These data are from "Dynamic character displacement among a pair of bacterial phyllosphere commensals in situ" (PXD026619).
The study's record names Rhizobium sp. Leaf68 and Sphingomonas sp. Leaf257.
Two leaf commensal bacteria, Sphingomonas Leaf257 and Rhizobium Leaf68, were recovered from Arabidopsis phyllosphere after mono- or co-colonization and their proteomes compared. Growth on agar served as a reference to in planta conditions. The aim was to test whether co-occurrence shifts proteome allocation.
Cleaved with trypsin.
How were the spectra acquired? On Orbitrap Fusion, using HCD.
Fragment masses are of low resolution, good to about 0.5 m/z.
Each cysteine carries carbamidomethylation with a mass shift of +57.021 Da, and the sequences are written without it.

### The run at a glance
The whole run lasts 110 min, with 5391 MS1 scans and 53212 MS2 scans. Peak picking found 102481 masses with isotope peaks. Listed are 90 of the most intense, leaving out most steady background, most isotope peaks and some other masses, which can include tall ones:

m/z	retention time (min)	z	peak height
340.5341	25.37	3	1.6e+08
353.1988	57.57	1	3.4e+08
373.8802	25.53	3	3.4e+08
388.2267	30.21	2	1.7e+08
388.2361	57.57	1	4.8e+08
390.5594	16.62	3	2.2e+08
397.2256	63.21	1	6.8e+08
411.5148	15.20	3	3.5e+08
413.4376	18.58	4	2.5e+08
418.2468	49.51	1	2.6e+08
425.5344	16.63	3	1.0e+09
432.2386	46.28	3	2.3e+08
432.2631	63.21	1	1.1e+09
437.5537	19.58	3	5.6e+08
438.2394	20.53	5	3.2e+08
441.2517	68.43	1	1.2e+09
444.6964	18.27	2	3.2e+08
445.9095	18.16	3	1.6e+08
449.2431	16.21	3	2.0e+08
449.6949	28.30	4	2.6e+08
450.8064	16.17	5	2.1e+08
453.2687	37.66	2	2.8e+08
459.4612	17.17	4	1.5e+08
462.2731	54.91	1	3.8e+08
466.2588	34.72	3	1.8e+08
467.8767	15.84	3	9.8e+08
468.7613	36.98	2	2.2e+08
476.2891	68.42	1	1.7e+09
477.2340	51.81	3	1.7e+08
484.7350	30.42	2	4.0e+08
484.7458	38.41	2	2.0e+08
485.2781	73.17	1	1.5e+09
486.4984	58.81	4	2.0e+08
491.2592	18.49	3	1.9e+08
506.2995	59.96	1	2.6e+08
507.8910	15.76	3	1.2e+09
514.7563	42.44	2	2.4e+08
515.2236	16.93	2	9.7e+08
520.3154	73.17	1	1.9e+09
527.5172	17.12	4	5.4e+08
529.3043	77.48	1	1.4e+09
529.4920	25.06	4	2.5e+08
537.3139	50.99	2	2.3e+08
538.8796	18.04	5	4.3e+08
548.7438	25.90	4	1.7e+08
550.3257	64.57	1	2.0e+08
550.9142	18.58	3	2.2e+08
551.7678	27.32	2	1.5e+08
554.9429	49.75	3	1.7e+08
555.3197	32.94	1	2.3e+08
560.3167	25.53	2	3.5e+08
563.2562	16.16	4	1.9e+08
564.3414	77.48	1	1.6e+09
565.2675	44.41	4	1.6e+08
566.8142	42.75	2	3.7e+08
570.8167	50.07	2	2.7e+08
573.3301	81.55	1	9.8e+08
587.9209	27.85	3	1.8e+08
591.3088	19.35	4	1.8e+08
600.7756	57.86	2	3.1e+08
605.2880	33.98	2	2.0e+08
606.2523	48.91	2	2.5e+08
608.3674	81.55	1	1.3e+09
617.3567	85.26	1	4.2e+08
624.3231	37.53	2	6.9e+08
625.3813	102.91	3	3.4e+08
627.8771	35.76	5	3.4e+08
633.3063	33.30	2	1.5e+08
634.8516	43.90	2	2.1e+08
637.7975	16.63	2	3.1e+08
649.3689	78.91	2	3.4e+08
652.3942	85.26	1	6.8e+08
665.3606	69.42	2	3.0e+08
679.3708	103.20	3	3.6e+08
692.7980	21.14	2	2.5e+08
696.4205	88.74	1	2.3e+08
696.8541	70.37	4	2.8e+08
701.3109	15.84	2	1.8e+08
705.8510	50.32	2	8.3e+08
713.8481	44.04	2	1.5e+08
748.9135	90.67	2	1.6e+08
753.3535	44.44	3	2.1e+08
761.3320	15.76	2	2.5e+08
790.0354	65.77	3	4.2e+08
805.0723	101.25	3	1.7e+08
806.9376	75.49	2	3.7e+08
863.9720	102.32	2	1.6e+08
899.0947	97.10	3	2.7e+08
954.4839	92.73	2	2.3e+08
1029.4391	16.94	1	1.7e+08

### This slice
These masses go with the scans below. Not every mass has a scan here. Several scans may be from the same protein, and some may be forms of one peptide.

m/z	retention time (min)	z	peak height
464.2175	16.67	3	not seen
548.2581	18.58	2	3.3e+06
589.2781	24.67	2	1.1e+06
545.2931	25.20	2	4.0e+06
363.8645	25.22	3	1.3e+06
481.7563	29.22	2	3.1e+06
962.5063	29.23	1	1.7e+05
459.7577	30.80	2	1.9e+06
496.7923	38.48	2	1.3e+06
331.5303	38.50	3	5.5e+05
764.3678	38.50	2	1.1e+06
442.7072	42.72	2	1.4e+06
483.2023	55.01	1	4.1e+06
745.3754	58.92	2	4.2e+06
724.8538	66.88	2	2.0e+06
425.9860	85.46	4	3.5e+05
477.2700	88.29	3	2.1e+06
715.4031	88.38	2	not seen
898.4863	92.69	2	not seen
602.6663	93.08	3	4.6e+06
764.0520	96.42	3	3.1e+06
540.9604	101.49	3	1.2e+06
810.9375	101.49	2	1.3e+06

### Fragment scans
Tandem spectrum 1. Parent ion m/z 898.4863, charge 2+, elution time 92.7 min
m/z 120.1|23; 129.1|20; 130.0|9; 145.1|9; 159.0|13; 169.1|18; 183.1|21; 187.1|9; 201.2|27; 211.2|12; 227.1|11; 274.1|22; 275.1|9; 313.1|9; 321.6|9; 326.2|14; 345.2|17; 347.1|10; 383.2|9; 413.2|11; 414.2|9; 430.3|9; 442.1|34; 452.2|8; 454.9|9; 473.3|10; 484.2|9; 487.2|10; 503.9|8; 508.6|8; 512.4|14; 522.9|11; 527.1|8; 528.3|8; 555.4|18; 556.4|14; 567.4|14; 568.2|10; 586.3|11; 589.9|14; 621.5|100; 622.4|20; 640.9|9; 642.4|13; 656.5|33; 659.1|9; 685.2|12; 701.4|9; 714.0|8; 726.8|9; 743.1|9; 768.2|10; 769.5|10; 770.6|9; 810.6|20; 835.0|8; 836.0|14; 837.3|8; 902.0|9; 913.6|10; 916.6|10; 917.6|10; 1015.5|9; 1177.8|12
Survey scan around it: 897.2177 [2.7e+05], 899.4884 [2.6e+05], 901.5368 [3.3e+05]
Top hit: SGEAPIPEVM[Oxidation]IPLVATR (very strong)
Source protein: Pyruvate, phosphate dikinase (NS319_17875, A0A147HS28, Sphingomonas sanguinis)
Peak assignments:
347.1 y3
656.5 y6
769.5 y7
916.6 y8
1015.5 y9
508.6 y9++
621.5 y11++
145.1 b2
274.1 b3
345.2 b4
442.1 b5
555.4 b6

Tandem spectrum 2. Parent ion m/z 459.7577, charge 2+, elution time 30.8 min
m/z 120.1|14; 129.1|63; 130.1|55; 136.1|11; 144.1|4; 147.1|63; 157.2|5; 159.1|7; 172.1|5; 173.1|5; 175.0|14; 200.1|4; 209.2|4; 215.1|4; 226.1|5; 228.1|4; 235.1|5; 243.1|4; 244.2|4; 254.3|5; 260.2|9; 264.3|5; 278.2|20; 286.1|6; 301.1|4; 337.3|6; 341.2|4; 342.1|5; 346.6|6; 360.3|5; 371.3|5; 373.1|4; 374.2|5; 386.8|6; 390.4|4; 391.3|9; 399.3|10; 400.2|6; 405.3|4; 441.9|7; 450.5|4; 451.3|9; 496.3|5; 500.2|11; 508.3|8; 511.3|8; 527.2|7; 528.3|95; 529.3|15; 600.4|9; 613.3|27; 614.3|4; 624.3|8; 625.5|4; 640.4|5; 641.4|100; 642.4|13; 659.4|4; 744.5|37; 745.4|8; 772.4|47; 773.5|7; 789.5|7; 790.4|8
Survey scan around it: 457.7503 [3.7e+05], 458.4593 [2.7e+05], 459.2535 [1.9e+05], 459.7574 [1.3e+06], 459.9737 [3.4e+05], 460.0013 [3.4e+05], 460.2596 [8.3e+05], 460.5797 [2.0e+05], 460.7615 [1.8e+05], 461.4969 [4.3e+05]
Top hit: RELELMK (very strong)
Source protein: Pyruvate, phosphate dikinase (NS319_17875, A0A147HS28, Sphingomonas sanguinis)
Peak assignments:
147.1 y1
278.2 y2
391.3 y3
286.1 b2
399.3 b3
528.3 b4
641.4 b5
772.4 b6
260.2 y2-H2O
374.2 y3-NH3
511.3 b4-NH3
624.3 b5-NH3
371.3 a3
129.1 a1 or y1-H2O
744.5 a6 or y6-H2O
529.3 b4 iso1
625.5 b5-NH3 iso1
642.4 b5 iso1
773.5 b6 iso1

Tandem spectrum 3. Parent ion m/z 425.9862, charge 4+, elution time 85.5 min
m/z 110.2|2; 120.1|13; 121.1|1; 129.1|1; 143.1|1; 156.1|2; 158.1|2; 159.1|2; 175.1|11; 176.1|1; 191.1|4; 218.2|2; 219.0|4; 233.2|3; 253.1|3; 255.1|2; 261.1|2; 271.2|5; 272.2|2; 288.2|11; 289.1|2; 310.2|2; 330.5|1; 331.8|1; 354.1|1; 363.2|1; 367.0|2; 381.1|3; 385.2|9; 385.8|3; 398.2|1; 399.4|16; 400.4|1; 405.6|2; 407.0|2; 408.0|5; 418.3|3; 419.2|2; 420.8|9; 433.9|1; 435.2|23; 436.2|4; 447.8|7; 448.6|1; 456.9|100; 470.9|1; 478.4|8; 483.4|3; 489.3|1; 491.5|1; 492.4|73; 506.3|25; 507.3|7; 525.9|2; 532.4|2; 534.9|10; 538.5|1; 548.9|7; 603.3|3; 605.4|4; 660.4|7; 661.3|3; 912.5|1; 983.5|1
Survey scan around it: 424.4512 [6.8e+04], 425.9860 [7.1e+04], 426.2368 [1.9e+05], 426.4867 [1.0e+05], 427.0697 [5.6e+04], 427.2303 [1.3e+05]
Top hit: DRFLAGHDAIVAFLR (very strong)
Source protein: Nuclear transport factor 2 family protein (N4G62_16605, A0ABU5LUP1, Sphingomonas sanguinis)
Peak assignments:
175.1 y1
288.2 y2
435.2 y3
506.3 y4
605.4 y5
532.4 b4
603.3 b5
660.4 b6
399.4 b7++
456.9 b8++
983.5 b9
492.4 b9++
548.9 b10++
158.1 y1-NH3
271.2 y2-NH3
418.3 y3-NH3
447.8 b8-H2O++
483.4 b9-H2O++
120.1 imm. F
436.2 y3 iso1
507.3 y4 iso1
661.3 b6 iso1

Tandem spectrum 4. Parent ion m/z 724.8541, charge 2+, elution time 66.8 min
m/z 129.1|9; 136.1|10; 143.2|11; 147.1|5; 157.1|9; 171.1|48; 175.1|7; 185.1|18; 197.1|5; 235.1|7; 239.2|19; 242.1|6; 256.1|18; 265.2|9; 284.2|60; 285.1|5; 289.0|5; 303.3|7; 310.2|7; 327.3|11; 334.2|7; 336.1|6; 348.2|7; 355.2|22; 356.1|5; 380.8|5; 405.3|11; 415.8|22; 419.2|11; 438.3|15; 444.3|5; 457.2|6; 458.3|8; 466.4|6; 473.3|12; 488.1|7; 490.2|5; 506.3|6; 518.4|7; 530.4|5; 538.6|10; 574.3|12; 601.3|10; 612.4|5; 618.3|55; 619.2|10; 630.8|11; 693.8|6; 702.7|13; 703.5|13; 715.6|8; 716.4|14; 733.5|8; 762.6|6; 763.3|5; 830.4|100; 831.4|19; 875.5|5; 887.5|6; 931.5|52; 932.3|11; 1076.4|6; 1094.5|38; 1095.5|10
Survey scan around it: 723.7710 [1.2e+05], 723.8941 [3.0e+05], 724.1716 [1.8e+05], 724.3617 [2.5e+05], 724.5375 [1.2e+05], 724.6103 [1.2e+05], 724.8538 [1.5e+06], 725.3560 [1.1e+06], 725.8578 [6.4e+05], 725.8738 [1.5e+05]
Top hit: VALAYTPDCPWR (very strong)
Source protein: Nuclear transport factor 2 family protein (N4G62_16605, A0ABU5LUP1, Sphingomonas sanguinis)
Peak assignments:
175.1 y1
458.3 y3
618.3 y4
830.4 y6
415.8 y6++
931.5 y7
466.4 y7++
1094.5 y8
171.1 b2
284.2 b3
355.2 b4
518.4 b5
716.4 b7
157.1 y1-H2O
457.2 y7-H2O++
1076.4 y8-H2O
574.3 y9-H2O++
630.8 y10-H2O++
143.2 a2
256.1 a3
327.3 a4
601.3 b6-H2O or y4-NH3
136.1 imm. Y
356.1 b4 iso1
619.2 y4 iso1
932.3 y7 iso1
1095.5 y8 iso1

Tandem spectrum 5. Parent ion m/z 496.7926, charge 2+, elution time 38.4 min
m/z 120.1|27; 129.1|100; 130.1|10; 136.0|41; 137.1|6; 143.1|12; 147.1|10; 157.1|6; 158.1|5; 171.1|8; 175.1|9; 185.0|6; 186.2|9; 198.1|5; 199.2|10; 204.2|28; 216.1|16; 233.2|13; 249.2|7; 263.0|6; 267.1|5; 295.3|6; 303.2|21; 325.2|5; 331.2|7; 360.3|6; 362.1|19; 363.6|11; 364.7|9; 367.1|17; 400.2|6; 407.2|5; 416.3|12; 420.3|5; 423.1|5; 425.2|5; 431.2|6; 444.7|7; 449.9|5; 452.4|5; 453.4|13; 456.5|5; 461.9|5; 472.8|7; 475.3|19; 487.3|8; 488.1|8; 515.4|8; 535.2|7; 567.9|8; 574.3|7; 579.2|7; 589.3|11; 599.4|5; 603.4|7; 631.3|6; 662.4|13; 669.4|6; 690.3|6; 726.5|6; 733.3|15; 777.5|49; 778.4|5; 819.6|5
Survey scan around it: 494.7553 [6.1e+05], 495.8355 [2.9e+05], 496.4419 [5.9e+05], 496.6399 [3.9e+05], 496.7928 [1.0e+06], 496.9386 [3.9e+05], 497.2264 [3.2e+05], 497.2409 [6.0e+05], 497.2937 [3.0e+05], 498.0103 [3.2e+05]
Top hit: SKDFVLVGK (very strong)
Source protein: M28 family metallopeptidase (N4G62_13690, A0ABU5LTN3, Sphingomonas sanguinis)
Peak assignments:
147.1 y1
204.2 y2
416.3 y4
515.4 y5
662.4 y6
777.5 y7
453.4 y8++
216.1 b2
331.2 b3
690.3 b6
129.1 y1-H2O
186.2 y2-H2O
198.1 b2-H2O
199.2 b2-NH3
303.2 y3 or a3
120.1 imm. F
778.4 y7 iso1

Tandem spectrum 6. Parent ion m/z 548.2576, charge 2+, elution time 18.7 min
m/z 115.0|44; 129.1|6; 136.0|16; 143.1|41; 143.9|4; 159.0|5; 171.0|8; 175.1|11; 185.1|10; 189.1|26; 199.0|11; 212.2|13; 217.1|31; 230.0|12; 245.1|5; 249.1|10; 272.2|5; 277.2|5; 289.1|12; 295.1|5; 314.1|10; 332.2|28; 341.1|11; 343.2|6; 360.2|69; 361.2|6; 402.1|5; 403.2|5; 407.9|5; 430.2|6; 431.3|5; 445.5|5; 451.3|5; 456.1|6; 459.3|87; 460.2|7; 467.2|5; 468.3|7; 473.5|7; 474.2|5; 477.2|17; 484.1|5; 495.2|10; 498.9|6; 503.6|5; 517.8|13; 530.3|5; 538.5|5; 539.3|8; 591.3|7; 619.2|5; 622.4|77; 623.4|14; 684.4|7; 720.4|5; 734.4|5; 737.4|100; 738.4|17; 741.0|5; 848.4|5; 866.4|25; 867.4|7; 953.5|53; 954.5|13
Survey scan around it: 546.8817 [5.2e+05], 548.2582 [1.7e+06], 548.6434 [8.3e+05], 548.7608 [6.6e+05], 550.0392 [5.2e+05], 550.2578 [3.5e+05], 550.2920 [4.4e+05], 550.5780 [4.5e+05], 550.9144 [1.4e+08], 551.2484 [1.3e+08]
Top hit: AASEDYVANR (very strong)
Source protein: M28 family metallopeptidase (N4G62_13690, A0ABU5LTN3, Sphingomonas sanguinis)
Peak assignments:
175.1 y1
289.1 y2
360.2 y3
459.3 y4
622.4 y5
737.4 y6
866.4 y7
953.5 y8
477.2 y8++
143.1 b2
230.0 b3
474.2 b5
272.2 y2-NH3
343.2 y3-NH3
720.4 y6-NH3
848.4 y7-H2O
212.2 b3-H2O
341.1 b4-H2O
619.2 b6-H2O
115.0 a2
539.3 precursor-H2O++
136.0 imm. Y
361.2 y3 iso1
460.2 y4 iso1
623.4 y5 iso1
738.4 y6 iso1
867.4 y7 iso1
954.5 y8 iso1

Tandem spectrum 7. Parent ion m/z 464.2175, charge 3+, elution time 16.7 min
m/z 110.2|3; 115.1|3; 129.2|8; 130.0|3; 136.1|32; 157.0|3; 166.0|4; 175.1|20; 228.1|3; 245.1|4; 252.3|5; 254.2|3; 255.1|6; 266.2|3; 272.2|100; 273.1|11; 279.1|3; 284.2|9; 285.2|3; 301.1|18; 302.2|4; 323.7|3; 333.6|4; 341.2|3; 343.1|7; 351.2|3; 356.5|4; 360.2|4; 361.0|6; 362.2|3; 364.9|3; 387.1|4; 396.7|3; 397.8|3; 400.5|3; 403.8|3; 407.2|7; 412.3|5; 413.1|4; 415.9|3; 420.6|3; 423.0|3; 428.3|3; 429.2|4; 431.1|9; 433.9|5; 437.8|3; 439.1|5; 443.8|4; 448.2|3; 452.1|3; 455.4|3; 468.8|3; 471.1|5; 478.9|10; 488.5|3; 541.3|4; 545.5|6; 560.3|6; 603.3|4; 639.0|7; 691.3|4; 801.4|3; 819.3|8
Top hit: YHKPADEYDPR (very strong)
Source protein: M28 family metallopeptidase (N4G62_13690, A0ABU5LTN3, Sphingomonas sanguinis)
Peak assignments:
175.1 y1
272.2 y2
387.1 y3
301.1 b2
429.2 b3
284.2 b2-NH3
136.1 imm. Y

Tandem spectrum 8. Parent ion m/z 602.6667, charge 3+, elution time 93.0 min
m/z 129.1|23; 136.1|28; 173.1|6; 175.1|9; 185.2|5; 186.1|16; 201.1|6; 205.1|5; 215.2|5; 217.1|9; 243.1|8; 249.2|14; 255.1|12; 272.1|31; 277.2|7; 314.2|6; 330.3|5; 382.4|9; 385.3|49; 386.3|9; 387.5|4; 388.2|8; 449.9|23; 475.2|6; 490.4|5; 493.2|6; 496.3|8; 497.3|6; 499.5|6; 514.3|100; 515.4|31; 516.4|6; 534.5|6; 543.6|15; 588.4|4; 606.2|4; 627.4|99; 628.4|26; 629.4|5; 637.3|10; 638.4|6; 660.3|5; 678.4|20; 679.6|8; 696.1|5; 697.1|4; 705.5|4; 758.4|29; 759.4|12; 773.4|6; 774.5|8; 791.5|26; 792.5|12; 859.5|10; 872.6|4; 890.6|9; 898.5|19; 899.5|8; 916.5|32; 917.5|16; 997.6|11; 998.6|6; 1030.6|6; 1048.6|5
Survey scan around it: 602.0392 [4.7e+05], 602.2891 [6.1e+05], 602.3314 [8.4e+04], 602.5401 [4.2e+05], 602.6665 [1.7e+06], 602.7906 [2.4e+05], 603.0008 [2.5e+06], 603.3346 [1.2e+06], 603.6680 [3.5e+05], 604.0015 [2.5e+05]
Top hit: GKTVEYLVGTMIELPR (very strong)
Source protein: Pyruvate, phosphate dikinase (NS319_17875, A0A147HS28, Sphingomonas sanguinis)
Peak assignments:
175.1 y1
272.1 y2
385.3 y3
514.3 y4
627.4 y5
314.2 y5++
758.4 y6
859.5 y7
916.5 y8
186.1 b2
678.4 b6
791.5 b7
890.6 b8
1048.6 b10
255.1 y2-NH3
496.3 y4-H2O
898.5 y8-H2O
449.9 y8-H2O++
997.6 y9-H2O
499.5 y9-H2O++
637.3 y11-H2O++
660.3 b6-H2O
773.4 b7-H2O
774.5 b7-NH3
872.6 b8-H2O
1030.6 b10-H2O
136.1 imm. Y
628.4 y5 iso1
679.6 b6 iso1
759.4 y6 iso1
792.5 b7 iso1
899.5 y8-H2O iso1
917.5 y8 iso1

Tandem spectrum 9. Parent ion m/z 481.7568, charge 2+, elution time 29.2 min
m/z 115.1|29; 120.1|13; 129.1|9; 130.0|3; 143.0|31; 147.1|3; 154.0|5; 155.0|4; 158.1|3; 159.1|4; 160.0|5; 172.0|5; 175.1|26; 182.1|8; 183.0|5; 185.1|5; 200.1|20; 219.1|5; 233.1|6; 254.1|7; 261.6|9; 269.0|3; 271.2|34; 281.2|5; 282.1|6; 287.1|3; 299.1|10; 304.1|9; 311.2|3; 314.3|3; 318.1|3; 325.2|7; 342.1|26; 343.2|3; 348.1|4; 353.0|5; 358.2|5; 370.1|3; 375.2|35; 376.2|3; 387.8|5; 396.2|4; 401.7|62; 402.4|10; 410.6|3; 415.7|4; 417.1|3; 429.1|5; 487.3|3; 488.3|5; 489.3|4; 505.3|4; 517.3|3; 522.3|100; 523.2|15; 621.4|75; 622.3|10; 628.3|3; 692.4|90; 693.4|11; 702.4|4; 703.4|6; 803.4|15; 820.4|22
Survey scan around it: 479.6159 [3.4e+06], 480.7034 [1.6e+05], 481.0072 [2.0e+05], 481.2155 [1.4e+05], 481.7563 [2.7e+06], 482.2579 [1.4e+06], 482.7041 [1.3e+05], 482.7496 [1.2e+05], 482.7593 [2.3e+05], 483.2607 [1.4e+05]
Top hit: AAQAVFAER (very strong)
Source protein: Pyruvate, phosphate dikinase (NS319_17875, A0A147HS28, Sphingomonas sanguinis)
Peak assignments:
175.1 y1
304.1 y2
375.2 y3
522.3 y4
261.6 y4++
621.4 y5
311.2 y5++
692.4 y6
820.4 y7
143.0 b2
271.2 b3
342.1 b4
158.1 y1-NH3
358.2 y3-NH3
505.3 y4-NH3
803.4 y7-NH3
401.7 y7-H2O++
254.1 b3-NH3
325.2 b4-NH3
115.1 a2
120.1 imm. F
376.2 y3 iso1
523.2 y4 iso1
622.3 y5 iso1
693.4 y6 iso1

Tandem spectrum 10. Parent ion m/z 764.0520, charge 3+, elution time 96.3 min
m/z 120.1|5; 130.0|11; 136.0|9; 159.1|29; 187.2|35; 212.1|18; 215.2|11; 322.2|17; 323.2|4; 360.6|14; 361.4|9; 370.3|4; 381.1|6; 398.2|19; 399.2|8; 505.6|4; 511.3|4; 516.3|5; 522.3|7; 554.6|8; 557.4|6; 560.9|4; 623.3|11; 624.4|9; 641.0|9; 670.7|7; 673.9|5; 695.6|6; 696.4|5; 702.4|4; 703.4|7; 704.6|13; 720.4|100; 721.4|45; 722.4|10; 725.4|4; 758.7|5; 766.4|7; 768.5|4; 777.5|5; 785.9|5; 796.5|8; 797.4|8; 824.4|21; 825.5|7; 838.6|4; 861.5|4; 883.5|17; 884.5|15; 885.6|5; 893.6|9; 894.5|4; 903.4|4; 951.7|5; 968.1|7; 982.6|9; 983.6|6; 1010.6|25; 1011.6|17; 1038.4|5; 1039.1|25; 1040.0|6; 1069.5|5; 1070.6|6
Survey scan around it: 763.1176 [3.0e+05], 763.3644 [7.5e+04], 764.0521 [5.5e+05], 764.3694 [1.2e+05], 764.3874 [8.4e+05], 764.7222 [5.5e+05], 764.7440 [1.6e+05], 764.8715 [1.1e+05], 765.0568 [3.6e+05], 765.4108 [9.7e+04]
Top hit: TLADRPGLWPNWYPTAEFR (very strong)
Source protein: M28 family metallopeptidase (N4G62_13690, A0ABU5LTN3, Sphingomonas sanguinis)
Peak assignments:
322.2 y2
522.3 y4
623.3 y5
720.4 y6
883.5 y7
1069.5 y8
641.0 y10++
215.2 b2
557.4 b5
824.4 b8
1010.6 b9
704.6 b12++
785.9 b13++
702.4 y6-H2O
703.4 y6-NH3
187.2 a2
120.1 imm. F
136.0 imm. Y
159.1 imm. W
721.4 y6 iso1
1011.6 b9 iso1

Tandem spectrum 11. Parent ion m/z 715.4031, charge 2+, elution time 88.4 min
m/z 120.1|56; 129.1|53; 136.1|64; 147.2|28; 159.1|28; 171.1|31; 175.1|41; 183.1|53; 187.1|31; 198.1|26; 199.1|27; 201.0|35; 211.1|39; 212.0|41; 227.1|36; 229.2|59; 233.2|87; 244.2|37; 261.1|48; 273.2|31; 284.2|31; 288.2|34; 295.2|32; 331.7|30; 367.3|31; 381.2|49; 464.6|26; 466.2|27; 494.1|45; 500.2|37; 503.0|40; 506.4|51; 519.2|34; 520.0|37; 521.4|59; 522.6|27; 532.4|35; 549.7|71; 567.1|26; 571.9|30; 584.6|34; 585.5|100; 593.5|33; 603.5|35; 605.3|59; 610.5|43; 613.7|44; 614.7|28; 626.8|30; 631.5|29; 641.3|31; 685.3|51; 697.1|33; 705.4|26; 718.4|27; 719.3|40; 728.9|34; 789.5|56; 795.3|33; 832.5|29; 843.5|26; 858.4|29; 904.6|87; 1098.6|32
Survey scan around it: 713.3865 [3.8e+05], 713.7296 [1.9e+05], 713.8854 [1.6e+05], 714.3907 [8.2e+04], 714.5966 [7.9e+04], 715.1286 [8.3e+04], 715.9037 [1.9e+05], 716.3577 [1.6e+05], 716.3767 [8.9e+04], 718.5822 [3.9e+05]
Relative to scan 3, this peptide measures about 271.12 Da lighter. The peaks in common include scan 3's y1, y2, y4 and y5. Moved by the same mass: that scan's b4 to 261.1 (b2 here).
Top hit: FLAGHDAIVAFLR (very strong)
Source protein: Nuclear transport factor 2 family protein (N4G62_16605, A0ABU5LUP1, Sphingomonas sanguinis)
Peak assignments:
175.1 y1
288.2 y2
506.4 y4
605.3 y5
718.4 y6
789.5 y7
904.6 y8
521.4 y9++
1098.6 y10
549.7 y10++
585.5 y11++
261.1 b2
641.3 b6
233.2 a2

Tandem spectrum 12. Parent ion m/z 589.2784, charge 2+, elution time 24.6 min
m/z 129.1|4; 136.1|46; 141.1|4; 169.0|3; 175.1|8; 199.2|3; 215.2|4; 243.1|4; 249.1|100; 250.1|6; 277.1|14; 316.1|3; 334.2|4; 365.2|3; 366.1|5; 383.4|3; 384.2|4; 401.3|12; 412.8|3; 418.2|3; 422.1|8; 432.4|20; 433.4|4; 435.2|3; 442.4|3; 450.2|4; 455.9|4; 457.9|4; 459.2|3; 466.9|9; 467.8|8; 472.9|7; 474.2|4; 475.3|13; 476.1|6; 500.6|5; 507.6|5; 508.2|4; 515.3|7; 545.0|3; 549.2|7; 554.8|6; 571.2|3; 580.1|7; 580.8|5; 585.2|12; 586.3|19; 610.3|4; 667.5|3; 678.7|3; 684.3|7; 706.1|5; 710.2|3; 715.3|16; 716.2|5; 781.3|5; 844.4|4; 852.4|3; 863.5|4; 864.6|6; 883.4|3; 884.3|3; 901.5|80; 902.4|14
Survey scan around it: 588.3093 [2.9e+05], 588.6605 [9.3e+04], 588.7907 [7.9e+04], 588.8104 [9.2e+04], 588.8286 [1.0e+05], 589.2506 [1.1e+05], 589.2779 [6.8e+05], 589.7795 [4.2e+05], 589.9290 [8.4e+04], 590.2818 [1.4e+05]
Top hit: YIGEEANPER (very strong)
Source protein: M28 family metallopeptidase (N4G62_13690, A0ABU5LTN3, Sphingomonas sanguinis)
Peak assignments:
175.1 y1
401.3 y3
515.3 y4
586.3 y5
715.3 y6
844.4 y7
901.5 y8
277.1 b2
334.2 b3
384.2 y3-NH3
883.4 y8-H2O
316.1 b3-H2O
249.1 a2
435.2 a4
716.2 y6 iso1
902.4 y8 iso1

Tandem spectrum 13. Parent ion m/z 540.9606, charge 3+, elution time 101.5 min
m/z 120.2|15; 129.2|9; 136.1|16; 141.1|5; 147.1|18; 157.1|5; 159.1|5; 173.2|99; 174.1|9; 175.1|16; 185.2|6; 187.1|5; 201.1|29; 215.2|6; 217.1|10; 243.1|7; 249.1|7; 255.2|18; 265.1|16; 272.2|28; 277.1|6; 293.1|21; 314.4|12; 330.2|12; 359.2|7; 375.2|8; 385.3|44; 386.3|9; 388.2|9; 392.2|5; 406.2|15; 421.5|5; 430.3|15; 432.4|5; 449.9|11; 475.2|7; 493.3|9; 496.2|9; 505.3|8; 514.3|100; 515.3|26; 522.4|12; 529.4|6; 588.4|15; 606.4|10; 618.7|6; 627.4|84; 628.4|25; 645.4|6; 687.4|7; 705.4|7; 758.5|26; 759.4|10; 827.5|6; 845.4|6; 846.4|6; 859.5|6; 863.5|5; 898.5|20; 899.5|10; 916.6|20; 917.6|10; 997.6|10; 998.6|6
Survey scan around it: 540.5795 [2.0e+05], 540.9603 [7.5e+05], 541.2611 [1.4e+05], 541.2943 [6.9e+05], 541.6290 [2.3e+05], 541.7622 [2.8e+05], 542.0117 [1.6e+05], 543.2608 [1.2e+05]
Compared with scan 8, the neutral mass is about 185.12 Da lighter. Shared peaks include that scan's y2, y3, y4, y5, y5++, y6, y7 and y8. Moved by the same mass: scan 8's b6 to 493.3 (b4 here), b7 to 606.4 (b5 here), b8 to 705.4 (b6 here), b10 to 863.5 (b8 here).
Top hit: TVEYLVGTMIELPR (very strong)
Source protein: Pyruvate, phosphate dikinase (NS319_17875, A0A147HS28, Sphingomonas sanguinis)
Peak assignments:
175.1 y1
272.2 y2
385.3 y3
514.3 y4
627.4 y5
314.4 y5++
758.5 y6
859.5 y7
430.3 y7++
916.6 y8
201.1 b2
330.2 b3
493.3 b4
606.4 b5
705.4 b6
863.5 b8
432.4 b8++
255.2 y2-NH3
496.2 y4-H2O
898.5 y8-H2O
449.9 y8-H2O++
997.6 y9-H2O
475.2 b4-H2O
588.4 b5-H2O
687.4 b6-H2O
845.4 b8-H2O
173.2 a2
136.1 imm. Y
386.3 y3 iso1
515.3 y4 iso1
628.4 y5 iso1
759.4 y6 iso1
899.5 y8-H2O iso1
917.6 y8 iso1

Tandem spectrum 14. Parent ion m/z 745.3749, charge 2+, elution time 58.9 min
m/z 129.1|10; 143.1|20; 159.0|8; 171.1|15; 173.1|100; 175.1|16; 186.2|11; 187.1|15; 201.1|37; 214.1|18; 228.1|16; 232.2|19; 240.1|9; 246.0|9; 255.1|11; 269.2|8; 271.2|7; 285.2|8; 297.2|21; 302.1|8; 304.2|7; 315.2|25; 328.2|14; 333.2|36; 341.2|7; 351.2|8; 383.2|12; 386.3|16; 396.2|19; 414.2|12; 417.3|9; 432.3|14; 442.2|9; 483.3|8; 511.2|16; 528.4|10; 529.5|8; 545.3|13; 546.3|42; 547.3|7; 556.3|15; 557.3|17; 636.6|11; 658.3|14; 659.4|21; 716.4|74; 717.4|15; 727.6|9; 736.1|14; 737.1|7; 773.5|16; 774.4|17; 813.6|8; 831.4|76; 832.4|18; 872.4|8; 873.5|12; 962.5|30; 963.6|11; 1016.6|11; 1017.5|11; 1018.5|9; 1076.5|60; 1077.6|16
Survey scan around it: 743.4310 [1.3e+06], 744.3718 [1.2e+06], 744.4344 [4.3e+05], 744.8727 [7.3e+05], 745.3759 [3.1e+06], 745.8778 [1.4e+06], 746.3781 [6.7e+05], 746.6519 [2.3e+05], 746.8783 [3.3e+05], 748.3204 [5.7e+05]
Top hit: TVGGVNMDGLNVTGR (very strong)
Source protein: M28 family metallopeptidase (N4G62_13690, A0ABU5LTN3, Sphingomonas sanguinis)
Peak assignments:
175.1 y1
232.2 y2
333.2 y3
432.3 y4
546.3 y5
659.4 y6
716.4 y7
962.5 y9
1076.5 y10
201.1 b2
315.2 b4
414.2 b5
528.4 b6
774.4 b8
214.1 y2-H2O
240.1 b3-H2O
297.2 b4-H2O
396.2 b5-H2O
511.2 b6-NH3
173.1 a2
386.3 a5
831.4 y8 or b9
547.3 y5 iso1
717.4 y7 iso1
963.6 y9 iso1
1077.6 y10 iso1

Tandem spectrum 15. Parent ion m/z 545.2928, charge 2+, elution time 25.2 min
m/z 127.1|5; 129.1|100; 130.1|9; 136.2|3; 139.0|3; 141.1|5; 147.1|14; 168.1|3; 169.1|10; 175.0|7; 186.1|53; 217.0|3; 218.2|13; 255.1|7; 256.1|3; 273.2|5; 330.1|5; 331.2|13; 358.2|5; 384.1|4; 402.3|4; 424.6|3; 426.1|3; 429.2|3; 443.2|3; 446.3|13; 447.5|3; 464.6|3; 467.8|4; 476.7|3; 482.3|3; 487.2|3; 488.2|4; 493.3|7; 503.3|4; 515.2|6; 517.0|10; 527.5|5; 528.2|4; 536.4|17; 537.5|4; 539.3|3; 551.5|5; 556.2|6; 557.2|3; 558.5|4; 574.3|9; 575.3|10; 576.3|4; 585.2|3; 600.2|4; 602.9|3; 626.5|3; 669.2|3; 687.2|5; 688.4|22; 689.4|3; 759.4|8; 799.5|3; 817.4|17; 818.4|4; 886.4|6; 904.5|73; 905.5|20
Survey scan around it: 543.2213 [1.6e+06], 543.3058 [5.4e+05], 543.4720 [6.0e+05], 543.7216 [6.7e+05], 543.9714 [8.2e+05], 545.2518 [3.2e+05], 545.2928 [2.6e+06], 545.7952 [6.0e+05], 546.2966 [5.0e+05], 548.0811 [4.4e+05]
Top hit: GKSEIEDLAK (very strong)
Source protein: M28 family metallopeptidase (N4G62_13690, A0ABU5LTN3, Sphingomonas sanguinis)
Peak assignments:
147.1 y1
218.2 y2
331.2 y3
446.3 y4
575.3 y5
688.4 y6
817.4 y7
904.5 y8
517.0 y9++
186.1 b2
273.2 b3
402.3 b4
759.4 b7
129.1 y1-H2O
429.2 y4-NH3
799.5 y7-H2O
886.4 y8-H2O
168.1 b2-H2O
169.1 b2-NH3
255.1 b3-H2O
384.1 b4-H2O
487.2 a5
536.4 precursor-H2O++
576.3 y5 iso1
689.4 y6 iso1
818.4 y7 iso1
905.5 y8 iso1

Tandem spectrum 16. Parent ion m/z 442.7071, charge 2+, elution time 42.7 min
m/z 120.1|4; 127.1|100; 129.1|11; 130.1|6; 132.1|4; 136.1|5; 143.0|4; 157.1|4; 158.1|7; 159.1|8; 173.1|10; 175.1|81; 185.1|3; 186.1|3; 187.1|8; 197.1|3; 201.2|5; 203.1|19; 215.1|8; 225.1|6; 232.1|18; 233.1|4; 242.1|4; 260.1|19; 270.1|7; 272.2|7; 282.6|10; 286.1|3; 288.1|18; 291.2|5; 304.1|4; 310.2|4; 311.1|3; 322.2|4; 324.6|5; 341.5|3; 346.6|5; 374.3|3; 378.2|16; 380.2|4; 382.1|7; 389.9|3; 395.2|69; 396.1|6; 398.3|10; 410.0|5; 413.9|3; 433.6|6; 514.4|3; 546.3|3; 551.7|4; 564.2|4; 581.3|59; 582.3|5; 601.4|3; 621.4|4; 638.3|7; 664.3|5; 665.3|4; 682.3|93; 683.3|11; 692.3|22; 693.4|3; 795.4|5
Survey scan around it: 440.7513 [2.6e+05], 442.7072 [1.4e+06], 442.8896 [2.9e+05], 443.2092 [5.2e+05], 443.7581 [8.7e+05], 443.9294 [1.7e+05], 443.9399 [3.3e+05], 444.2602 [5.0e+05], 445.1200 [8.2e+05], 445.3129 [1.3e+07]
Top hit: AMTWYGR (very strong)
Source protein: M28 family metallopeptidase (N4G62_13690, A0ABU5LTN3, Sphingomonas sanguinis)
Peak assignments:
232.1 y2
395.2 y3
581.3 y4
682.3 y5
203.1 b2
304.1 b3
157.1 y1-H2O
158.1 y1-NH3
215.1 y2-NH3
378.2 y3-NH3
564.2 y4-NH3
664.3 y5-H2O
795.4 y6-H2O
398.3 y6-H2O++
185.1 b2-H2O
286.1 b3-H2O
692.3 b6-H2O
175.1 a2 or y1
136.1 imm. Y
159.1 imm. W
396.1 y3 iso1
582.3 y4 iso1
683.3 y5 iso1
693.4 b6-H2O iso1

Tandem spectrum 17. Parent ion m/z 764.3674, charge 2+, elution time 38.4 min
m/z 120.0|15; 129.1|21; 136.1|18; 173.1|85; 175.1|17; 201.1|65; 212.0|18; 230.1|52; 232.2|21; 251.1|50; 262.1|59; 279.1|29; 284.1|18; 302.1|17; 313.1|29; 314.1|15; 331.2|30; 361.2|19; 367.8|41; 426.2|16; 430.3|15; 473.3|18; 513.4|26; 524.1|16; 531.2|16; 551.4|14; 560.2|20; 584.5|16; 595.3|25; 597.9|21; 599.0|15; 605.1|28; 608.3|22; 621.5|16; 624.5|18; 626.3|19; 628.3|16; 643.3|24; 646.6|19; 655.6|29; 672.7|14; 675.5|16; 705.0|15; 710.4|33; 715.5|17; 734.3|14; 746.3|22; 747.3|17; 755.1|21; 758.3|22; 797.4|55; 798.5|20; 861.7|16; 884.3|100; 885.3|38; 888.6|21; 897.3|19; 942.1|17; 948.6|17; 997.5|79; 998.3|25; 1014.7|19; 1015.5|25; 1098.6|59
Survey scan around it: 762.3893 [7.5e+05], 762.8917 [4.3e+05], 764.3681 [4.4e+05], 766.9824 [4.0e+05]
Top hit: TVTQTLSSDAYEGR (very strong)
Source protein: M28 family metallopeptidase (N4G62_13690, A0ABU5LTN3, Sphingomonas sanguinis)
Peak assignments:
175.1 y1
232.2 y2
361.2 y3
524.1 y4
595.3 y5
710.4 y6
797.4 y7
884.3 y8
997.5 y9
1098.6 y10
201.1 b2
302.1 b3
430.3 b4
284.1 b3-H2O
513.4 b5-H2O
626.3 b6-H2O
173.1 a2
136.1 imm. Y
798.5 y7 iso1
885.3 y8 iso1
998.3 y9 iso1

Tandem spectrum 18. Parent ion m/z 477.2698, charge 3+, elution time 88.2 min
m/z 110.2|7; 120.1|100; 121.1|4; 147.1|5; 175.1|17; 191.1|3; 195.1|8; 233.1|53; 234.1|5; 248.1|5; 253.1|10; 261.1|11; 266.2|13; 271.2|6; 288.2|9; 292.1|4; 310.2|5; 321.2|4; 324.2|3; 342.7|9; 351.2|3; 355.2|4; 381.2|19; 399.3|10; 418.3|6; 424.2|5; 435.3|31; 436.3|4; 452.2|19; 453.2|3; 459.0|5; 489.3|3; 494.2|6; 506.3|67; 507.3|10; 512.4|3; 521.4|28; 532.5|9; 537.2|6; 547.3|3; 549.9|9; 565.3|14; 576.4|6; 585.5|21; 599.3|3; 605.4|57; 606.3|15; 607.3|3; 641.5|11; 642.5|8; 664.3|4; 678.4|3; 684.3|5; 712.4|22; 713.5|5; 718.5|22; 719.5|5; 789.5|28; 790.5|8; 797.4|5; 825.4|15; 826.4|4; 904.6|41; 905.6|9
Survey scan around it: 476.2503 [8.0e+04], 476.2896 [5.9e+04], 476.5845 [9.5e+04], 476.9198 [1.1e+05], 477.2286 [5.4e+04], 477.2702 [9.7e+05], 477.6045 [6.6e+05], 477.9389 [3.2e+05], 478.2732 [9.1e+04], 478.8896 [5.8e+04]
The same neutral mass as scan 11, at another charge and at about the same time. Recurring here: that scan's y4, y5, y6, y7, y8, y9++, y10++ and y11++.
Top hit: FLAGHDAIVAFLR (very strong)
Source protein: Nuclear transport factor 2 family protein (N4G62_16605, A0ABU5LUP1, Sphingomonas sanguinis)
Peak assignments:
175.1 y1
288.2 y2
435.3 y3
506.3 y4
605.4 y5
718.5 y6
789.5 y7
904.6 y8
521.4 y9++
549.9 y10++
585.5 y11++
261.1 b2
321.2 b6++
712.4 b7
825.4 b8
418.3 y3-NH3
233.1 a2
110.2 imm. H
120.1 imm. F
436.3 y3 iso1
507.3 y4 iso1
606.3 y5 iso1
713.5 b7 iso1
719.5 y6 iso1
790.5 y7 iso1
826.4 b8 iso1
905.6 y8 iso1

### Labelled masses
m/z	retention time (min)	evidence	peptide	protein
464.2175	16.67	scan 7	YHKPADEYDPR	M28 family metallopeptidase (A0ABU5LTN3)
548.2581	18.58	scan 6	AASEDYVANR	M28 family metallopeptidase (A0ABU5LTN3)
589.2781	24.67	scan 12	YIGEEANPER	M28 family metallopeptidase (A0ABU5LTN3)
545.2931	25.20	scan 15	GKSEIEDLAK	M28 family metallopeptidase (A0ABU5LTN3)
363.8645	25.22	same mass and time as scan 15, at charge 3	GKSEIEDLAK	M28 family metallopeptidase (A0ABU5LTN3)
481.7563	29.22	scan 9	AAQAVFAER	Pyruvate, phosphate dikinase (A0A147HS28)
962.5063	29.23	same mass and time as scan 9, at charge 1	AAQAVFAER	Pyruvate, phosphate dikinase (A0A147HS28)
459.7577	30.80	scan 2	RELELMK	Pyruvate, phosphate dikinase (A0A147HS28)
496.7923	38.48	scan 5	SKDFVLVGK	M28 family metallopeptidase (A0ABU5LTN3)
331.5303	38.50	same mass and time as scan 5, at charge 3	SKDFVLVGK	M28 family metallopeptidase (A0ABU5LTN3)
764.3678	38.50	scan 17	TVTQTLSSDAYEGR	M28 family metallopeptidase (A0ABU5LTN3)
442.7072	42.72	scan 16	AMTWYGR	M28 family metallopeptidase (A0ABU5LTN3)
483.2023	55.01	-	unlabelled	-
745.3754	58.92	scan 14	TVGGVNMDGLNVTGR	M28 family metallopeptidase (A0ABU5LTN3)
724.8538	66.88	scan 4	VALAYTPDCPWR	Nuclear transport factor 2 family protein (A0ABU5LUP1)
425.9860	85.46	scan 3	DRFLAGHDAIVAFLR	Nuclear transport factor 2 family protein (A0ABU5LUP1)
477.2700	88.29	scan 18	FLAGHDAIVAFLR	Nuclear transport factor 2 family protein (A0ABU5LUP1)
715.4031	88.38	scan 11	FLAGHDAIVAFLR	Nuclear transport factor 2 family protein (A0ABU5LUP1)
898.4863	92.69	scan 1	SGEAPIPEVM[Oxidation]IPLVATR	Pyruvate, phosphate dikinase (A0A147HS28)
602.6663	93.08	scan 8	GKTVEYLVGTMIELPR	Pyruvate, phosphate dikinase (A0A147HS28)
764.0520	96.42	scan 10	TLADRPGLWPNWYPTAEFR	M28 family metallopeptidase (A0ABU5LTN3)
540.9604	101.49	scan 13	TVEYLVGTMIELPR	Pyruvate, phosphate dikinase (A0A147HS28)
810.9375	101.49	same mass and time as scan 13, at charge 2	TVEYLVGTMIELPR	Pyruvate, phosphate dikinase (A0A147HS28)

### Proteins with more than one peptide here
- Scans 1, 2, 8, 9 and 13: 5 peptides of Pyruvate, phosphate dikinase (NS319_17875, A0A147HS28, Sphingomonas sanguinis). These scans cover residues 707-730 and 736-760 of its 886 residues.
- Scans 3, 4, 11 and 18: 3 peptides of Nuclear transport factor 2 family protein (N4G62_16605, A0ABU5LUP1, Sphingomonas sanguinis). These scans cover residues 34-45 and 48-62 of its 155 residues.
- Scans 5, 6, 7, 10, 12, 14, 15, 16 and 17: 9 peptides of M28 family metallopeptidase (N4G62_13690, A0ABU5LTN3, Sphingomonas sanguinis). These scans cover residues 30-43, 175-181, 387-420, 429-438, 475-495 and 514-532 of its 543 residues.